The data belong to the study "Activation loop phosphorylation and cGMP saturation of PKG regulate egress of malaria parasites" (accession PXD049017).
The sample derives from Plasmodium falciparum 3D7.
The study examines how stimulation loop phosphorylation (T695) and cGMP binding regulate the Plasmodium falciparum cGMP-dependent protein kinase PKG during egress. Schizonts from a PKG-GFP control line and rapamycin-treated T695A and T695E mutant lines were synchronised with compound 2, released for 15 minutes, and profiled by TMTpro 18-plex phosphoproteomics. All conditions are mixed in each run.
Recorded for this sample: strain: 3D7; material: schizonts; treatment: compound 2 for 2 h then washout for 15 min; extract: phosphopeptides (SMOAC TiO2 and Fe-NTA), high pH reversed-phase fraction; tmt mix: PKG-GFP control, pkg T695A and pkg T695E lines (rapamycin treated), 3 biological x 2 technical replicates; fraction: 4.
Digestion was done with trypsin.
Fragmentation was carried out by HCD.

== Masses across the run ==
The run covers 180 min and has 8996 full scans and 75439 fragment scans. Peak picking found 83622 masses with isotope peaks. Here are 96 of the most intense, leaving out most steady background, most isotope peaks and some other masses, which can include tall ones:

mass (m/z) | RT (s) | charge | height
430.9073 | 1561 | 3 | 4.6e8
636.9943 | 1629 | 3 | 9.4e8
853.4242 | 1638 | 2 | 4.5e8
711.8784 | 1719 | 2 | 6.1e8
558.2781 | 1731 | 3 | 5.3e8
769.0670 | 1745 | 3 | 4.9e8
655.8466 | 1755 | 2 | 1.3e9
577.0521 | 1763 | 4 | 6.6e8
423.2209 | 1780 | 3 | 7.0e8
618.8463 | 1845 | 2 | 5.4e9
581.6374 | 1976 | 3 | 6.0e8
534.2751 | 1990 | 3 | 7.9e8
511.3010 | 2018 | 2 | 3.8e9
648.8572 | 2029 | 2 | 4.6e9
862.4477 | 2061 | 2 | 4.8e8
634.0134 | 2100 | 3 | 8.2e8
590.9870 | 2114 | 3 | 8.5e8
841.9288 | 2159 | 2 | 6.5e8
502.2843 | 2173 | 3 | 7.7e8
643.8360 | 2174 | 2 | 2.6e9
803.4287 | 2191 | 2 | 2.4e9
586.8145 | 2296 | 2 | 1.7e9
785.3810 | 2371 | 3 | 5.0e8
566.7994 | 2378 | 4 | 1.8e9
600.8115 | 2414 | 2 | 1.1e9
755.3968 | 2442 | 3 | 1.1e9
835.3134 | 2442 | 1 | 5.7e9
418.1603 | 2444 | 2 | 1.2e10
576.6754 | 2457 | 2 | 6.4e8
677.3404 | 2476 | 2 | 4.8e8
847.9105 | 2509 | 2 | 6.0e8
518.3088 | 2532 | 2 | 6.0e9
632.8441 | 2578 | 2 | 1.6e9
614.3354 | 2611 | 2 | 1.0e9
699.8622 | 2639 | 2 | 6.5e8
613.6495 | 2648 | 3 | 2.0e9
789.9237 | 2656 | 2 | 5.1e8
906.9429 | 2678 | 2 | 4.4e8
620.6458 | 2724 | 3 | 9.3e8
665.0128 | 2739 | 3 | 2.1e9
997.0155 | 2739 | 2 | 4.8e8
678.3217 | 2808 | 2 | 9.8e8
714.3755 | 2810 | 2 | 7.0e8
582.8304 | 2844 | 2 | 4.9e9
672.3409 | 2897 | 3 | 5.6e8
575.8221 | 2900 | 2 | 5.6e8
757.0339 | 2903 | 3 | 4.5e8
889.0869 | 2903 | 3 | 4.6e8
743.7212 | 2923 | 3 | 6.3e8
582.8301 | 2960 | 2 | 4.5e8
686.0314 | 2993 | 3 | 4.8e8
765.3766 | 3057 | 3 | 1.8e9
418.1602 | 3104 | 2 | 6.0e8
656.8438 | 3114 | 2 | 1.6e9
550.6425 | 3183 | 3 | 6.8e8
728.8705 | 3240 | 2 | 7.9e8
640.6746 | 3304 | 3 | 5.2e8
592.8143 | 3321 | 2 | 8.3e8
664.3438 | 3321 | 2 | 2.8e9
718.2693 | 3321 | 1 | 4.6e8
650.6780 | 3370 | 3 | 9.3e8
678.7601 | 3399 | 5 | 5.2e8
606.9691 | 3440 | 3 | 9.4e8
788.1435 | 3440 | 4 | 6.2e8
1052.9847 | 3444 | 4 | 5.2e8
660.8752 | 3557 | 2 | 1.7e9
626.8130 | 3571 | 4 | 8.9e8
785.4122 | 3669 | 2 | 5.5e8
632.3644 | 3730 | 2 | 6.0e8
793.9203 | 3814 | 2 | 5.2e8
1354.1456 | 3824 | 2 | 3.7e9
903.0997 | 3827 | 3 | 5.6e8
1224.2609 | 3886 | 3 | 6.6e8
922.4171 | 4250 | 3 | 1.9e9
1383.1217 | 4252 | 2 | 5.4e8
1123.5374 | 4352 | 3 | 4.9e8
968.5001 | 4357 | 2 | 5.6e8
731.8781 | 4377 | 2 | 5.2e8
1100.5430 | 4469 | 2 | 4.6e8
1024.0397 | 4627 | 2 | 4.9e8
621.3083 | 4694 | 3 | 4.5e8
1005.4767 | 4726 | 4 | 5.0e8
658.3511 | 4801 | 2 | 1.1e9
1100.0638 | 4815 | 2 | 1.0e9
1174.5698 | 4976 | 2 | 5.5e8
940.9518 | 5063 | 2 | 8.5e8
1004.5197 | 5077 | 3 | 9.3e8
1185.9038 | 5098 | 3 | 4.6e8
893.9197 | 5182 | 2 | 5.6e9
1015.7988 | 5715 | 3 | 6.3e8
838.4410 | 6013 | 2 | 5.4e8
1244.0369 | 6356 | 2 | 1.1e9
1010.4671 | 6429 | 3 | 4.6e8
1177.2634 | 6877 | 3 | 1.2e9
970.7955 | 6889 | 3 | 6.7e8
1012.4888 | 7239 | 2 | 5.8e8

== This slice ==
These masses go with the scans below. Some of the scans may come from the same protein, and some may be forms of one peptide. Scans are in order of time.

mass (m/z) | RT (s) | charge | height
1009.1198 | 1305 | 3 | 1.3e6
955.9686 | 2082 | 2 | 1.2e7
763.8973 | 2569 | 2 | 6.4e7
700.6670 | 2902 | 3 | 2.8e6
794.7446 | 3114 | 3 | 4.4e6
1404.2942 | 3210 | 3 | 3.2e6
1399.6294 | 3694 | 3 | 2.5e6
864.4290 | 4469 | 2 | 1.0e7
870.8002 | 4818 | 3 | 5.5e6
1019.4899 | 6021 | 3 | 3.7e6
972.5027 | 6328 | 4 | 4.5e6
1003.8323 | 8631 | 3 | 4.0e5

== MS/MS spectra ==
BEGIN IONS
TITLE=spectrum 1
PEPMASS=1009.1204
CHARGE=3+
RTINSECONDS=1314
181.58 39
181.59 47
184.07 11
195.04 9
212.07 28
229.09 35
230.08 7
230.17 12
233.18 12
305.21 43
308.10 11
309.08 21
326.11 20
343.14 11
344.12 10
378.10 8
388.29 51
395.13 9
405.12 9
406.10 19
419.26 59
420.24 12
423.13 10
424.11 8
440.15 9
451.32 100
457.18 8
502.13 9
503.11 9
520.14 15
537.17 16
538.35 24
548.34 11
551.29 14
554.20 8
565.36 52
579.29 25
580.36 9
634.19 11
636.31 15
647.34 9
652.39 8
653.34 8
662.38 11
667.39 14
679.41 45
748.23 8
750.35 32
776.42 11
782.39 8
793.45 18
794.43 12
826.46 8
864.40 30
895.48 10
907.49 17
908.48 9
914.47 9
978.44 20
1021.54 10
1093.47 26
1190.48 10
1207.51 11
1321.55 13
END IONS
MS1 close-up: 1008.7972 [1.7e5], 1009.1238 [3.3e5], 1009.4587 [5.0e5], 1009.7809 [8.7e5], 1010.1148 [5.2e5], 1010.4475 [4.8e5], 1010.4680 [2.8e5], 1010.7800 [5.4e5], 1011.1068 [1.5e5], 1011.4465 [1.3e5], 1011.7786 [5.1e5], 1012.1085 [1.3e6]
Fragment matches: nothing assigned
Candidates, best first: no peptide assigned

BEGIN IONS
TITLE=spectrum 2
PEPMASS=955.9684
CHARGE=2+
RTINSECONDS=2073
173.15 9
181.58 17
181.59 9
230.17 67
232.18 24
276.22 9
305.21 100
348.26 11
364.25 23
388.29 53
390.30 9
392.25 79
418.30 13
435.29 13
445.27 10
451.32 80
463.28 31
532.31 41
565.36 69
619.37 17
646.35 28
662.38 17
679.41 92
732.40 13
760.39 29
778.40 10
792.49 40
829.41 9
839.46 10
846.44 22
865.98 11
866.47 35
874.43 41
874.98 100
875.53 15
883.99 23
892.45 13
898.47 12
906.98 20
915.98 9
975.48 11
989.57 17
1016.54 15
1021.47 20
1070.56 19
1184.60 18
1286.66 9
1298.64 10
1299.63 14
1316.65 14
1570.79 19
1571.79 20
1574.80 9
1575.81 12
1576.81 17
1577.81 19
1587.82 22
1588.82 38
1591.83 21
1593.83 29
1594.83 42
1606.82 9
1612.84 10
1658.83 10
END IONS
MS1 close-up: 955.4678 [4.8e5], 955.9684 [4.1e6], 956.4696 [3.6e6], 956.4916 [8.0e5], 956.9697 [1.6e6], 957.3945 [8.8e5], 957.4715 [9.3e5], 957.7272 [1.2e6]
Fragment matches:
  451.32 y1 +K(+304.21)
  565.36 y2 +N
  679.41 y3 +N
  792.49 y4 +I
  392.25 b1 +(+304.21)-S
  463.28 b2 +A
  662.38 y3-NH3
  875.53 y5-CH4SO
  989.57 y6-CH4SO
  445.27 b2-H2O
  532.31 b3-H3PO4
  646.35 b4-H3PO4
  760.39 b5-H3PO4
  874.43 b6-H3PO4
  1021.47 b7-H3PO4
  364.25 a1
  435.29 a2
  906.98 p-H3PO4^2+
  305.21 cleaved tag
Candidates, best first:
1) (+304.21)-SAS(+79.97)NNNM(+15.99)INNK(+304.21) | 99%
Source protein: Transcriptional coactivator ADA2 (PF3D7_1014600, Q8IJP9)

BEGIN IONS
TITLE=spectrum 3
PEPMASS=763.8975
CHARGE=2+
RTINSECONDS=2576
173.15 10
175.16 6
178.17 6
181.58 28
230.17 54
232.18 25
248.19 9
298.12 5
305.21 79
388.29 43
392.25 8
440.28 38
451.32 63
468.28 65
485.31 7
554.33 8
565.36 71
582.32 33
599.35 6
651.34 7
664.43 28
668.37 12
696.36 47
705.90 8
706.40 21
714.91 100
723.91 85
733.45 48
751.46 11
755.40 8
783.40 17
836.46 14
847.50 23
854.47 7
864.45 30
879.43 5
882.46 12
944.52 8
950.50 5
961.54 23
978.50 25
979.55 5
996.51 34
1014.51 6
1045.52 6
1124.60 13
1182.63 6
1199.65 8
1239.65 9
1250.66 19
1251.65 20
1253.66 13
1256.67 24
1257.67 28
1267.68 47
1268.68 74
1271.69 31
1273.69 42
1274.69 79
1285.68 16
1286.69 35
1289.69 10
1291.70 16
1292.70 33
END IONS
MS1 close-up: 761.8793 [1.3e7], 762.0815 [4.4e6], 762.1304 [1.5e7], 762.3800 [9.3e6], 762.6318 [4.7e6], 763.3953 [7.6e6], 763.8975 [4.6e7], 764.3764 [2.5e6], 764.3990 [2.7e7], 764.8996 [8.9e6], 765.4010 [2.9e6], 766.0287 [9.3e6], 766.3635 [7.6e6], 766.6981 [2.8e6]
Fragment matches:
  451.32 y1 +K(+304.21)
  565.36 y2 +N
  664.43 y3 +V
  468.28 b1 +(+304.21)-Y
  582.32 b2 +N
  696.36 b3 +N
  733.45 y4-H3PO4
  847.50 y5-H3PO4
  961.54 y6-H3PO4
  864.45 b5-H3PO4
  978.50 b6-H3PO4
  440.28 a1
  554.33 a2
  668.37 a3
  714.91 p-H3PO4^2+
  305.21 cleaved tag
Candidates, best first:
1) (+304.21)-YNNS(+79.97)VNK(+304.21) | 85%
2) something else | 15%
Source protein: Transcriptional coactivator ADA2 (PF3D7_1014600, Q8IJP9)

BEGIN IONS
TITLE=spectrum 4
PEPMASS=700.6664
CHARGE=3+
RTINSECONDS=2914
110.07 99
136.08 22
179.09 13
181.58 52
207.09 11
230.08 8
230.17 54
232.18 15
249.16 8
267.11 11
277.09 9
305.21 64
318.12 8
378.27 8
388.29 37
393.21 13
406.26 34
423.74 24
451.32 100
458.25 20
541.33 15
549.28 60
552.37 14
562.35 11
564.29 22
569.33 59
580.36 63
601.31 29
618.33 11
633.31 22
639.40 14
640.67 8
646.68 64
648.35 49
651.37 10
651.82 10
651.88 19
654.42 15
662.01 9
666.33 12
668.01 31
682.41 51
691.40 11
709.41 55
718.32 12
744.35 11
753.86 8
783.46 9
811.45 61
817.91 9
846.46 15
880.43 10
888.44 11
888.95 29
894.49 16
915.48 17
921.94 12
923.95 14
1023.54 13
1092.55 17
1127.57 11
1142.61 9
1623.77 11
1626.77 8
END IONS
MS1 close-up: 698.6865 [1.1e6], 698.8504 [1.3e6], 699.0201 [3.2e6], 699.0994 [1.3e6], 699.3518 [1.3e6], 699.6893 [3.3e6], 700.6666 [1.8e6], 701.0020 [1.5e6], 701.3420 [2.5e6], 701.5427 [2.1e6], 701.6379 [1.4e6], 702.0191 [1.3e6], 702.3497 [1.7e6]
Fragment matches:
  451.32 y1 +K(+304.21)
  580.36 y2 +E
  709.41 y3 +E
  846.46 y4 +H
  423.74 y4^2+
  406.26 b1 +(+304.21)-T
  569.33 b2 +Y
  682.41 b3 +I
  811.45 b4 +E
  562.35 y2-H2O
  691.40 y3-H2O
  915.48 y5-H3PO4
  458.25 y5-H3PO4^2+
  894.49 b5-CH4SO
  1023.54 b6-CH4SO
  378.27 a1
  541.33 a2
  654.42 a3
  783.46 a4
  668.01 p-H3PO4^3+
  267.11 int(HE)
  277.09 int(EM(+15.99))
  110.07 imm(H)
  136.08 imm(Y)
  305.21 cleaved tag
Candidates, best first:
1) (+304.21)-TYIEM(+15.99)ES(+79.97)HEEK(+304.21) | 99%
Source protein: Coatomer subunit delta (PF3D7_1134800, Q8II16)

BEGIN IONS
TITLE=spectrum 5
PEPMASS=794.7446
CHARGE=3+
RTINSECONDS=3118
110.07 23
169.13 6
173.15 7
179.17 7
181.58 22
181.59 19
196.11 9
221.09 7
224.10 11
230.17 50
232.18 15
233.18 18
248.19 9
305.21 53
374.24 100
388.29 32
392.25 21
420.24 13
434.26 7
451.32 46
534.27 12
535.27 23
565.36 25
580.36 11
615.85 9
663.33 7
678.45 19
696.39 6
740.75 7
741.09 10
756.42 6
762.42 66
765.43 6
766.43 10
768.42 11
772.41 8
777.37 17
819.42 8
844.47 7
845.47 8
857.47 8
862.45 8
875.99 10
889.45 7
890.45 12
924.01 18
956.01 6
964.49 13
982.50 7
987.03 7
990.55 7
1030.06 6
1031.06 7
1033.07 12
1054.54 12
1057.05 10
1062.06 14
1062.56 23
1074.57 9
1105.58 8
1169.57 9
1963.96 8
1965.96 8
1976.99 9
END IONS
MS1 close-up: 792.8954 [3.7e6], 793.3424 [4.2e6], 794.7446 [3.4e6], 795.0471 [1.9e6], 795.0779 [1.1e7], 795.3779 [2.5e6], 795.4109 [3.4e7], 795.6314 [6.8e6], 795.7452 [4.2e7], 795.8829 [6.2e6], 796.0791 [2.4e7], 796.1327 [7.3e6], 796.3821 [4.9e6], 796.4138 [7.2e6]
Fragment matches:
  451.32 y1 +K(+304.21)
  565.36 y2 +N
  678.45 y3 +I
  1054.54 y6 +M(+15.99)ND
  1169.57 y7 +D
  956.01 y11^2+
  990.55 y6-CH4SO
  1105.58 y7-CH4SO
  924.01 y11-CH4SO^2+
  615.85 b6-H3PO4^2+
  305.21 cleaved tag
Candidates, best first:
1) (+304.21)-S(+79.97)PPK(+304.21)DDM(+15.99)NDINK(+304.21) | 85%
2) something else | 15%
Source protein: Transcriptional coactivator ADA2 (PF3D7_1014600, Q8IJP9)

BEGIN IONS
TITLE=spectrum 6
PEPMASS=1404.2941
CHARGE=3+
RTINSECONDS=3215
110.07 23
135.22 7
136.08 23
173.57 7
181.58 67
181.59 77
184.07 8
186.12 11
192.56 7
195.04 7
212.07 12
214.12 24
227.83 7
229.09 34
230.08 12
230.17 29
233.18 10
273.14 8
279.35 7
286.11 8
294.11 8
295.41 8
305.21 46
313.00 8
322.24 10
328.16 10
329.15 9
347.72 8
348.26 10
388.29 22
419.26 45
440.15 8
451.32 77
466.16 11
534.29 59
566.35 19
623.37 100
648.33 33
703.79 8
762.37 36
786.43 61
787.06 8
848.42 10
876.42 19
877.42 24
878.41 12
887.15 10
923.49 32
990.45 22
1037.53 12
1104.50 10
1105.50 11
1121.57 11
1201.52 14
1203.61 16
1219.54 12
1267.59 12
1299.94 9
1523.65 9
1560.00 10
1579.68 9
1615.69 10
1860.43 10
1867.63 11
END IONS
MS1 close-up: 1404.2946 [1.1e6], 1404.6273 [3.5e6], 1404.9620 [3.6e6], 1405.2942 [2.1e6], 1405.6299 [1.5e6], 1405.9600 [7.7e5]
Fragment matches:
  451.32 y1 +K(+304.21)
  566.35 y2 +D
  623.37 y3 +G
  786.43 y4 +Y
  923.49 y5 +H
  1037.53 y6 +N
  419.26 b1 +(+304.21)-N
  534.29 b2 +D
  648.33 b3 +N
  762.37 b4 +N
  876.42 b5 +N
  990.45 b6 +N
  1104.50 b7 +N
  1201.52 b8-NH3
  848.42 a5
  186.12 int(NV-CO)
  214.12 int(NV)
  229.09 int(NN)
  230.08 int(DN)
  286.11 int(GNN)
  328.16 int(NNV)
  329.15 int(NVD)
  110.07 imm(H)
  136.08 imm(Y)
  305.21 cleaved tag
  1105.50 b7 isotope
Candidates, best first:
1) (+304.21)-NDNNNNNNSTDGVYGNNVDNVNNVM(+15.99)M(+15.99)NHYGDK(+304.21) | 90%
Source protein: Transcriptional coactivator ADA2 (PF3D7_1014600, Q8IJP9)

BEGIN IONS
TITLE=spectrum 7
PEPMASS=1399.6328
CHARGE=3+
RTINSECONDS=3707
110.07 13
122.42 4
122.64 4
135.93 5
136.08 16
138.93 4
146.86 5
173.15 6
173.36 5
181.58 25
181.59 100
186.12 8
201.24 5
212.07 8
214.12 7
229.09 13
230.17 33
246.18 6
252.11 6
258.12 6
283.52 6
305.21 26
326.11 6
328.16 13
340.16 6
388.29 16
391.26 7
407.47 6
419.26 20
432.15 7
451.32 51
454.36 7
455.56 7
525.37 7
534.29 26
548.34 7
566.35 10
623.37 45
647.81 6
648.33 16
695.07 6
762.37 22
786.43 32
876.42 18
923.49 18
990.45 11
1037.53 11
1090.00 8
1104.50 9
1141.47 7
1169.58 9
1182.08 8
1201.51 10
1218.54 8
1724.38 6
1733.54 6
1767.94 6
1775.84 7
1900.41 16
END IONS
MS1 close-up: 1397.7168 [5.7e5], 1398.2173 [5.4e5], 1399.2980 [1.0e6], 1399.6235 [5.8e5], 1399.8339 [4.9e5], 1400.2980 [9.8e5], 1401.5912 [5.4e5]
Fragment matches:
  451.32 y1 +K(+304.21)
  566.35 y2 +D
  623.37 y3 +G
  786.43 y4 +Y
  923.49 y5 +H
  1037.53 y6 +N
  419.26 b1 +(+304.21)-N
  534.29 b2 +D
  648.33 b3 +N
  762.37 b4 +N
  876.42 b5 +N
  990.45 b6 +N
  1104.50 b7 +N
  1218.54 b8 +N
  548.34 y2-H2O
  1201.51 b8-NH3
  391.26 a1
  186.12 int(NV-CO)
  214.12 int(NV)
  229.09 int(NN)
  252.11 int(NH)
  328.16 int(NNV)
  110.07 imm(H)
  136.08 imm(Y)
  305.21 cleaved tag
Candidates, best first:
1) (+304.21)-NDNNNNNNSTDGVYGNNVDNVNNVM(+15.99)MNHYGDK(+304.21) with an M+2 precursor | 45%
2) (+304.21)-NDNNNNNNSTDGVYGNNVDNVNNVMM(+15.99)NHYGDK(+304.21) with an M+2 precursor | 35%
3) something else | 20%
The site of the modification is ambiguous.
Source protein: Transcriptional coactivator ADA2 (PF3D7_1014600, Q8IJP9), if the peptide is right

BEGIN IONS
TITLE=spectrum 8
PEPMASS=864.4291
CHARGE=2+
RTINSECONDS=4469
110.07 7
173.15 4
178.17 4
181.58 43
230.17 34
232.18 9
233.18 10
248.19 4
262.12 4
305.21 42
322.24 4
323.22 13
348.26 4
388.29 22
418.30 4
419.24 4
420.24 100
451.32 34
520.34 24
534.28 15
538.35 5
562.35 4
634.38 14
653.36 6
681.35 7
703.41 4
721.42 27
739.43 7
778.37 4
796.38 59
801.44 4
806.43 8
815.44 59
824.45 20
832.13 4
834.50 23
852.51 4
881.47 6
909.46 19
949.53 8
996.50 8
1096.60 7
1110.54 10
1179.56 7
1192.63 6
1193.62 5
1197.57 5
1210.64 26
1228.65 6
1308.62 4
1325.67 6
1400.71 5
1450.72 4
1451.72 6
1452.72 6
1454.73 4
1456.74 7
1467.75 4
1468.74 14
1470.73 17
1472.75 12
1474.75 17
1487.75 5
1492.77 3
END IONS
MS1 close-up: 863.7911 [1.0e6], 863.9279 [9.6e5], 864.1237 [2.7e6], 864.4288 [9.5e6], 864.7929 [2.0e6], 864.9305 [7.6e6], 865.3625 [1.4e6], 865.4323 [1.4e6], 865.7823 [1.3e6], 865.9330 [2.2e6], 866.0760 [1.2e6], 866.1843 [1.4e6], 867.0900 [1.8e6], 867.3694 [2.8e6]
Fragment matches:
  451.32 y1 +K(+304.21)
  538.35 y2 +S
  1308.62 y8
  420.24 b1 +(+304.21)-N(+0.98)
  534.28 b2 +N
  681.35 b3 +F
  796.38 b4 +D
  909.46 b5 +I
  520.34 y2-H2O
  634.38 y3-H2O
  721.42 y4-H3PO4
  834.50 y5-H3PO4
  949.53 y6-H3PO4
  1096.60 y7-H3PO4
  1210.64 y8-H3PO4
  778.37 b4-H2O
  1179.56 b8-H3PO4
  653.36 a3
  881.47 a5
  815.44 p-H3PO4^2+
  262.12 int(NF)
  305.21 cleaved tag
Candidates, best first:
1) (+304.21)-N(+0.98)NFDIS(+79.97)NSK(+304.21) | 90%
Source protein: Transcriptional coactivator ADA2 (PF3D7_1014600, Q8IJP9)

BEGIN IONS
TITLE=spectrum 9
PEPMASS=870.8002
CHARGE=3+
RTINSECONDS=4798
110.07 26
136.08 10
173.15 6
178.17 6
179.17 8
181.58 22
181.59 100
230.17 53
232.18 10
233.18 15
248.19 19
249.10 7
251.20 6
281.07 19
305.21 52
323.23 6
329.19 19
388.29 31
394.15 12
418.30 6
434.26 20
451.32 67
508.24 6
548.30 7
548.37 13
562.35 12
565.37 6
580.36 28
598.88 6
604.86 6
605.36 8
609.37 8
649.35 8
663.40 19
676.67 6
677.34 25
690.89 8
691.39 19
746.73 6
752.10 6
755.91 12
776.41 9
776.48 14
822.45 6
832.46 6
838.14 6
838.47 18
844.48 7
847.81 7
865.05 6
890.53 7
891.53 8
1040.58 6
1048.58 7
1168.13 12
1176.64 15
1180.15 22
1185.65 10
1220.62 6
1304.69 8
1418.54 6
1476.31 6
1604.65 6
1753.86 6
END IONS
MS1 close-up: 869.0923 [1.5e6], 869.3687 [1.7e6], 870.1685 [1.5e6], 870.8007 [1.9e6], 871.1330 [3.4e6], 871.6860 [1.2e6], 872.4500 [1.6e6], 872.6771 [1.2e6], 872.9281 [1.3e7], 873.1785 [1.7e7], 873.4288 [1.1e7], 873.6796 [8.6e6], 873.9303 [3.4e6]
Fragment matches:
  451.32 y1 +K(+304.21)
  580.36 y2 +E
  434.26 b1 +(+304.21)-E
  548.30 b2 +N
  677.34 b3 +E
  776.41 b4 +V
  604.86 b5^2+ +K(+304.21)
  690.89 b7^2+ +GD
  562.35 y2-H2O
  663.40 y3-H3PO4
  776.48 y4-H3PO4
  890.53 y5-H3PO4
  1304.69 y9-H3PO4
  649.35 a3
  838.14 p-H3PO4^3+
  605.36 int(K(+304.21)GD)
  305.21 cleaved tag
  838.47 p-H3PO4^3+ isotope
Candidates, best first:
1) (+304.21)-ENEVK(+304.21)GDELNLT(+79.97)EK(+304.21) | 99%
Source protein: Transcriptional coactivator ADA2 (PF3D7_1014600, Q8IJP9)

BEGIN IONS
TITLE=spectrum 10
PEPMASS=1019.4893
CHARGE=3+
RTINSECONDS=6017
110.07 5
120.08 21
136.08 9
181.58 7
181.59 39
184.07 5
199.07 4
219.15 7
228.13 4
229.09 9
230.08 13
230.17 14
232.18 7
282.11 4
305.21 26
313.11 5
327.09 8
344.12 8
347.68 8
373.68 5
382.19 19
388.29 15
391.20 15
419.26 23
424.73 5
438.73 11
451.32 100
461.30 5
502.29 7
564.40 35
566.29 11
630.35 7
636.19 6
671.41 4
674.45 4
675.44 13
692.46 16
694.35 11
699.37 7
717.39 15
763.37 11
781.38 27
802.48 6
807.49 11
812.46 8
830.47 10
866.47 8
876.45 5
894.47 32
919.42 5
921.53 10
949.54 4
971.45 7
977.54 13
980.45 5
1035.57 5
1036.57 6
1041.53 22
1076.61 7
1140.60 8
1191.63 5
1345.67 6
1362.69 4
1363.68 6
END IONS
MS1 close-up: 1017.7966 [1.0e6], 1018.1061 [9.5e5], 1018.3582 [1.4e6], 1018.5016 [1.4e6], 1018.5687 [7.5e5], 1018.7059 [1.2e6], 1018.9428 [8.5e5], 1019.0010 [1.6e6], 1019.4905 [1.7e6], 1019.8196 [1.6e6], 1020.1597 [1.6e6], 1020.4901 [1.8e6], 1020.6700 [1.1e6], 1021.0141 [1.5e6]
Fragment matches:
  451.32 y1 +K(+304.21)
  564.40 y2 +L
  692.46 y3 +Q
  807.49 y4 +D
  921.53 y5 +N
  1035.57 y6 +N
  419.26 b1 +(+304.21)-N
  566.29 b2 +M(+15.99)
  694.35 b3 +Q
  781.38 b4 +S
  894.47 b5 +I
  1041.53 b6 +F
  1140.60 b7 +V
  674.45 y3-H2O
  675.44 y3-NH3
  1362.69 y9-H3PO4
  502.29 b2-CH4SO
  630.35 b3-CH4SO
  717.39 b4-CH4SO
  763.37 b4-H2O
  830.47 b5-CH4SO
  876.45 b5-H2O
  977.54 b6-CH4SO
  1076.61 b7-CH4SO
  1191.63 b8-CH4SO
  866.47 a5
  228.13 int(NL)
  229.09 int(NN)
  230.08 int(DN)
  344.12 int(DNN)
  120.08 imm(F)
  305.21 cleaved tag
  1036.57 y6 isotope
  1363.68 y9-H3PO4 isotope
Candidates, best first:
1) (+304.21)-NM(+15.99)QSIFVDNNLES(+79.97)ENNDQLK(+304.21) | 99%
Source protein: Transcriptional coactivator ADA2 (PF3D7_1014600, Q8IJP9)

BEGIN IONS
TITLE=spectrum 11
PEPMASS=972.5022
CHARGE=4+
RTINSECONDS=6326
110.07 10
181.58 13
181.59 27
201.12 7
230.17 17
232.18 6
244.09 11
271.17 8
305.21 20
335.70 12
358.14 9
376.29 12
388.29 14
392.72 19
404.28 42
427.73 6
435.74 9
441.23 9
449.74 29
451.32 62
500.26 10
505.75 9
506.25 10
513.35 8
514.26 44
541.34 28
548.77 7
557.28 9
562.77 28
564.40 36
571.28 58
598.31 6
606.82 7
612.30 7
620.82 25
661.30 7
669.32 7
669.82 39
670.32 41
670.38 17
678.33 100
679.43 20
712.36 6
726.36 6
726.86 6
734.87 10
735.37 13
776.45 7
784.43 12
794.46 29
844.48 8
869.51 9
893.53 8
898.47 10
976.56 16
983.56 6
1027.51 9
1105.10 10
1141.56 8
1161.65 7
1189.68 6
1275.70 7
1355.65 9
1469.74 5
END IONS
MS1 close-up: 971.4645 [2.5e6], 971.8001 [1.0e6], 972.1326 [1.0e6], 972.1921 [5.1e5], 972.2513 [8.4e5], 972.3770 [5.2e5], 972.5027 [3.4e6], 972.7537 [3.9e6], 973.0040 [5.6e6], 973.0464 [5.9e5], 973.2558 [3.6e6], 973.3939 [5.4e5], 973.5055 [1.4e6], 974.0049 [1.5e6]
Fragment matches:
  451.32 y1 +K(+304.21)
  564.40 y2 +I
  679.43 y3 +D
  794.46 y4 +D
  893.53 y5 +V
  404.28 b1 +(+304.21)-V
  541.34 b2 +H
  271.17 b2^2+
  670.38 b3 +E
  335.70 b3^2+
  784.43 b4 +N
  392.72 b4^2+
  898.47 b5 +N
  449.74 b5^2+
  1027.51 b6 +E
  514.26 b6^2+
  1141.56 b7 +N
  571.28 b7^2+
  620.82 b8^2+ +V
  1355.65 b9 +D
  678.33 b9^2+
  734.87 b10^2+ +I
  776.45 y4-H2O
  976.56 y6-H3PO4
  1189.68 y8-H3PO4
  441.23 b5-NH3^2+
  505.75 b6-NH3^2+
  562.77 b7-NH3^2+
  612.30 b8-NH3^2+
  669.32 b9-H2O^2+
  669.82 b9-NH3^2+
  726.36 b10-NH3^2+
  376.29 a1
  513.35 a2
  244.09 int(EN)
  358.14 int(ENN)
  110.07 imm(H)
  305.21 cleaved tag
  506.25 b6-NH3^2+ isotope
  670.32 b9-NH3^2+ isotope
  726.86 b10-NH3^2+ isotope
  735.37 b10^2+ isotope
Candidates, best first:
1) (+304.21)-VHENNENVDILENEVK(+304.21)DNVT(+79.97)VDDIK(+304.21) | 99%
Source protein: Transcriptional coactivator ADA2 (PF3D7_1014600, Q8IJP9)

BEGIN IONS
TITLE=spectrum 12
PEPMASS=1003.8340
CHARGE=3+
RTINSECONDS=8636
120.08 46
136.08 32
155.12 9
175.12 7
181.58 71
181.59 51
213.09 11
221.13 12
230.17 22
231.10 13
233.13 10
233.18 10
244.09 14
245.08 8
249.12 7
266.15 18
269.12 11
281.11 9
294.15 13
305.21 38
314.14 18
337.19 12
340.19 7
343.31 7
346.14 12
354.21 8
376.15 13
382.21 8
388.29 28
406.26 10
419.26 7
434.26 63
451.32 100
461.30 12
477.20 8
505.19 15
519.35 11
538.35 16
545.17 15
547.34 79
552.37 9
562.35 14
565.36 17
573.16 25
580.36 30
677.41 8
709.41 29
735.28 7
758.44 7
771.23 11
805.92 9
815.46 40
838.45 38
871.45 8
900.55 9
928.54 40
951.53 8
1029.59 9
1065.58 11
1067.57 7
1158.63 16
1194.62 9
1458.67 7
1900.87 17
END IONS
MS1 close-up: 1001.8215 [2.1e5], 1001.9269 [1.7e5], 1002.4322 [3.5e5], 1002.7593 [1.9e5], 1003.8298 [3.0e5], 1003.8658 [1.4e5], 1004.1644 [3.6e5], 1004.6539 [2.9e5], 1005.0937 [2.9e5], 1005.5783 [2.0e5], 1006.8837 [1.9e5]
Fragment matches:
  451.32 y1 +K(+304.21)
  580.36 y2 +E
  709.41 y3 +E
  838.45 y4 +E
  951.53 y5 +I
  1065.58 y6 +N
  1194.62 y7 +E
  434.26 b1 +(+304.21)-E
  547.34 b2 +I
  758.44 b4 +PN
  815.46 b5 +G
  928.54 b6 +I
  1029.59 b7 +T
  1158.63 b8 +E
  562.35 y2-H2O
  406.26 a1
  519.35 a2
  900.55 a6
  213.09 int(TE-H2O)
  221.13 int(TF-CO)
  231.10 int(TE)
  244.09 int(EN)
  249.12 int(TF)
  269.12 int(PNG)
  382.21 int(IPNG)
  545.17 int(TFES(+79.97))
  120.08 imm(F)
  305.21 cleaved tag
Candidates, best first:
1) (+304.21)-EIPNGITETFES(+79.97)IENIEEEK(+304.21) | 55%
2) (+304.21)-EIPNGITET(+79.97)FESIENIEEEK(+304.21) | 40%
The site of the modification is ambiguous.
Source protein: Transcriptional coactivator ADA2 (PF3D7_1014600, Q8IJP9)

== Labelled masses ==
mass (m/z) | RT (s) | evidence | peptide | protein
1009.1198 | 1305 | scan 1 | unknown | -
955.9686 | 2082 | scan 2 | (+304.21)-SAS(+79.97)NNNM(+15.99)INNK(+304.21) | Transcriptional coactivator ADA2 (Q8IJP9)
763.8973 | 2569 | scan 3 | (+304.21)-YNNS(+79.97)VNK(+304.21) | Transcriptional coactivator ADA2 (Q8IJP9)
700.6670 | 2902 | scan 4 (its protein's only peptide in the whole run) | (+304.21)-TYIEM(+15.99)ES(+79.97)HEEK(+304.21) | Coatomer subunit delta (Q8II16) (rests on one peptide)
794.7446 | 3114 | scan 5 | (+304.21)-S(+79.97)PPK(+304.21)DDM(+15.99)NDINK(+304.21) | Transcriptional coactivator ADA2 (Q8IJP9)
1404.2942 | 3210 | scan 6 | (+304.21)-NDNNNNNNSTDGVYGNNVDNVNNVM(+15.99)M(+15.99)NHYGDK(+304.21) | Transcriptional coactivator ADA2 (Q8IJP9)
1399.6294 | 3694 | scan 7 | (+304.21)-NDNNNNNNSTDGVYGNNVDNVNNVM(+15.99)MNHYGDK(+304.21) with an M+2 precursor (only a guess) | Transcriptional coactivator ADA2 (Q8IJP9), if the peptide is right
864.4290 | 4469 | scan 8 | (+304.21)-N(+0.98)NFDIS(+79.97)NSK(+304.21) | Transcriptional coactivator ADA2 (Q8IJP9)
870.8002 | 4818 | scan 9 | (+304.21)-ENEVK(+304.21)GDELNLT(+79.97)EK(+304.21) | Transcriptional coactivator ADA2 (Q8IJP9)
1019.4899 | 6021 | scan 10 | (+304.21)-NM(+15.99)QSIFVDNNLES(+79.97)ENNDQLK(+304.21) | Transcriptional coactivator ADA2 (Q8IJP9)
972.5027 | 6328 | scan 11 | (+304.21)-VHENNENVDILENEVK(+304.21)DNVT(+79.97)VDDIK(+304.21) | Transcriptional coactivator ADA2 (Q8IJP9)
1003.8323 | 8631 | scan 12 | (+304.21)-EIPNGITETFES(+79.97)IENIEEEK(+304.21) (site uncertain) | Transcriptional coactivator ADA2 (Q8IJP9)

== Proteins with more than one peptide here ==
- Scans 2, 3, 5, 6, 8, 9, 10, 11 and 12: 9 peptides of Transcriptional coactivator ADA2 (PF3D7_1014600, Q8IJP9). These scans cover residues 754-792, 823-833, 1997-2005, 2107-2118, 2141-2174, 2247-2271 and 2275-2294 of its 2578 residues. Scan 7 may belong here too.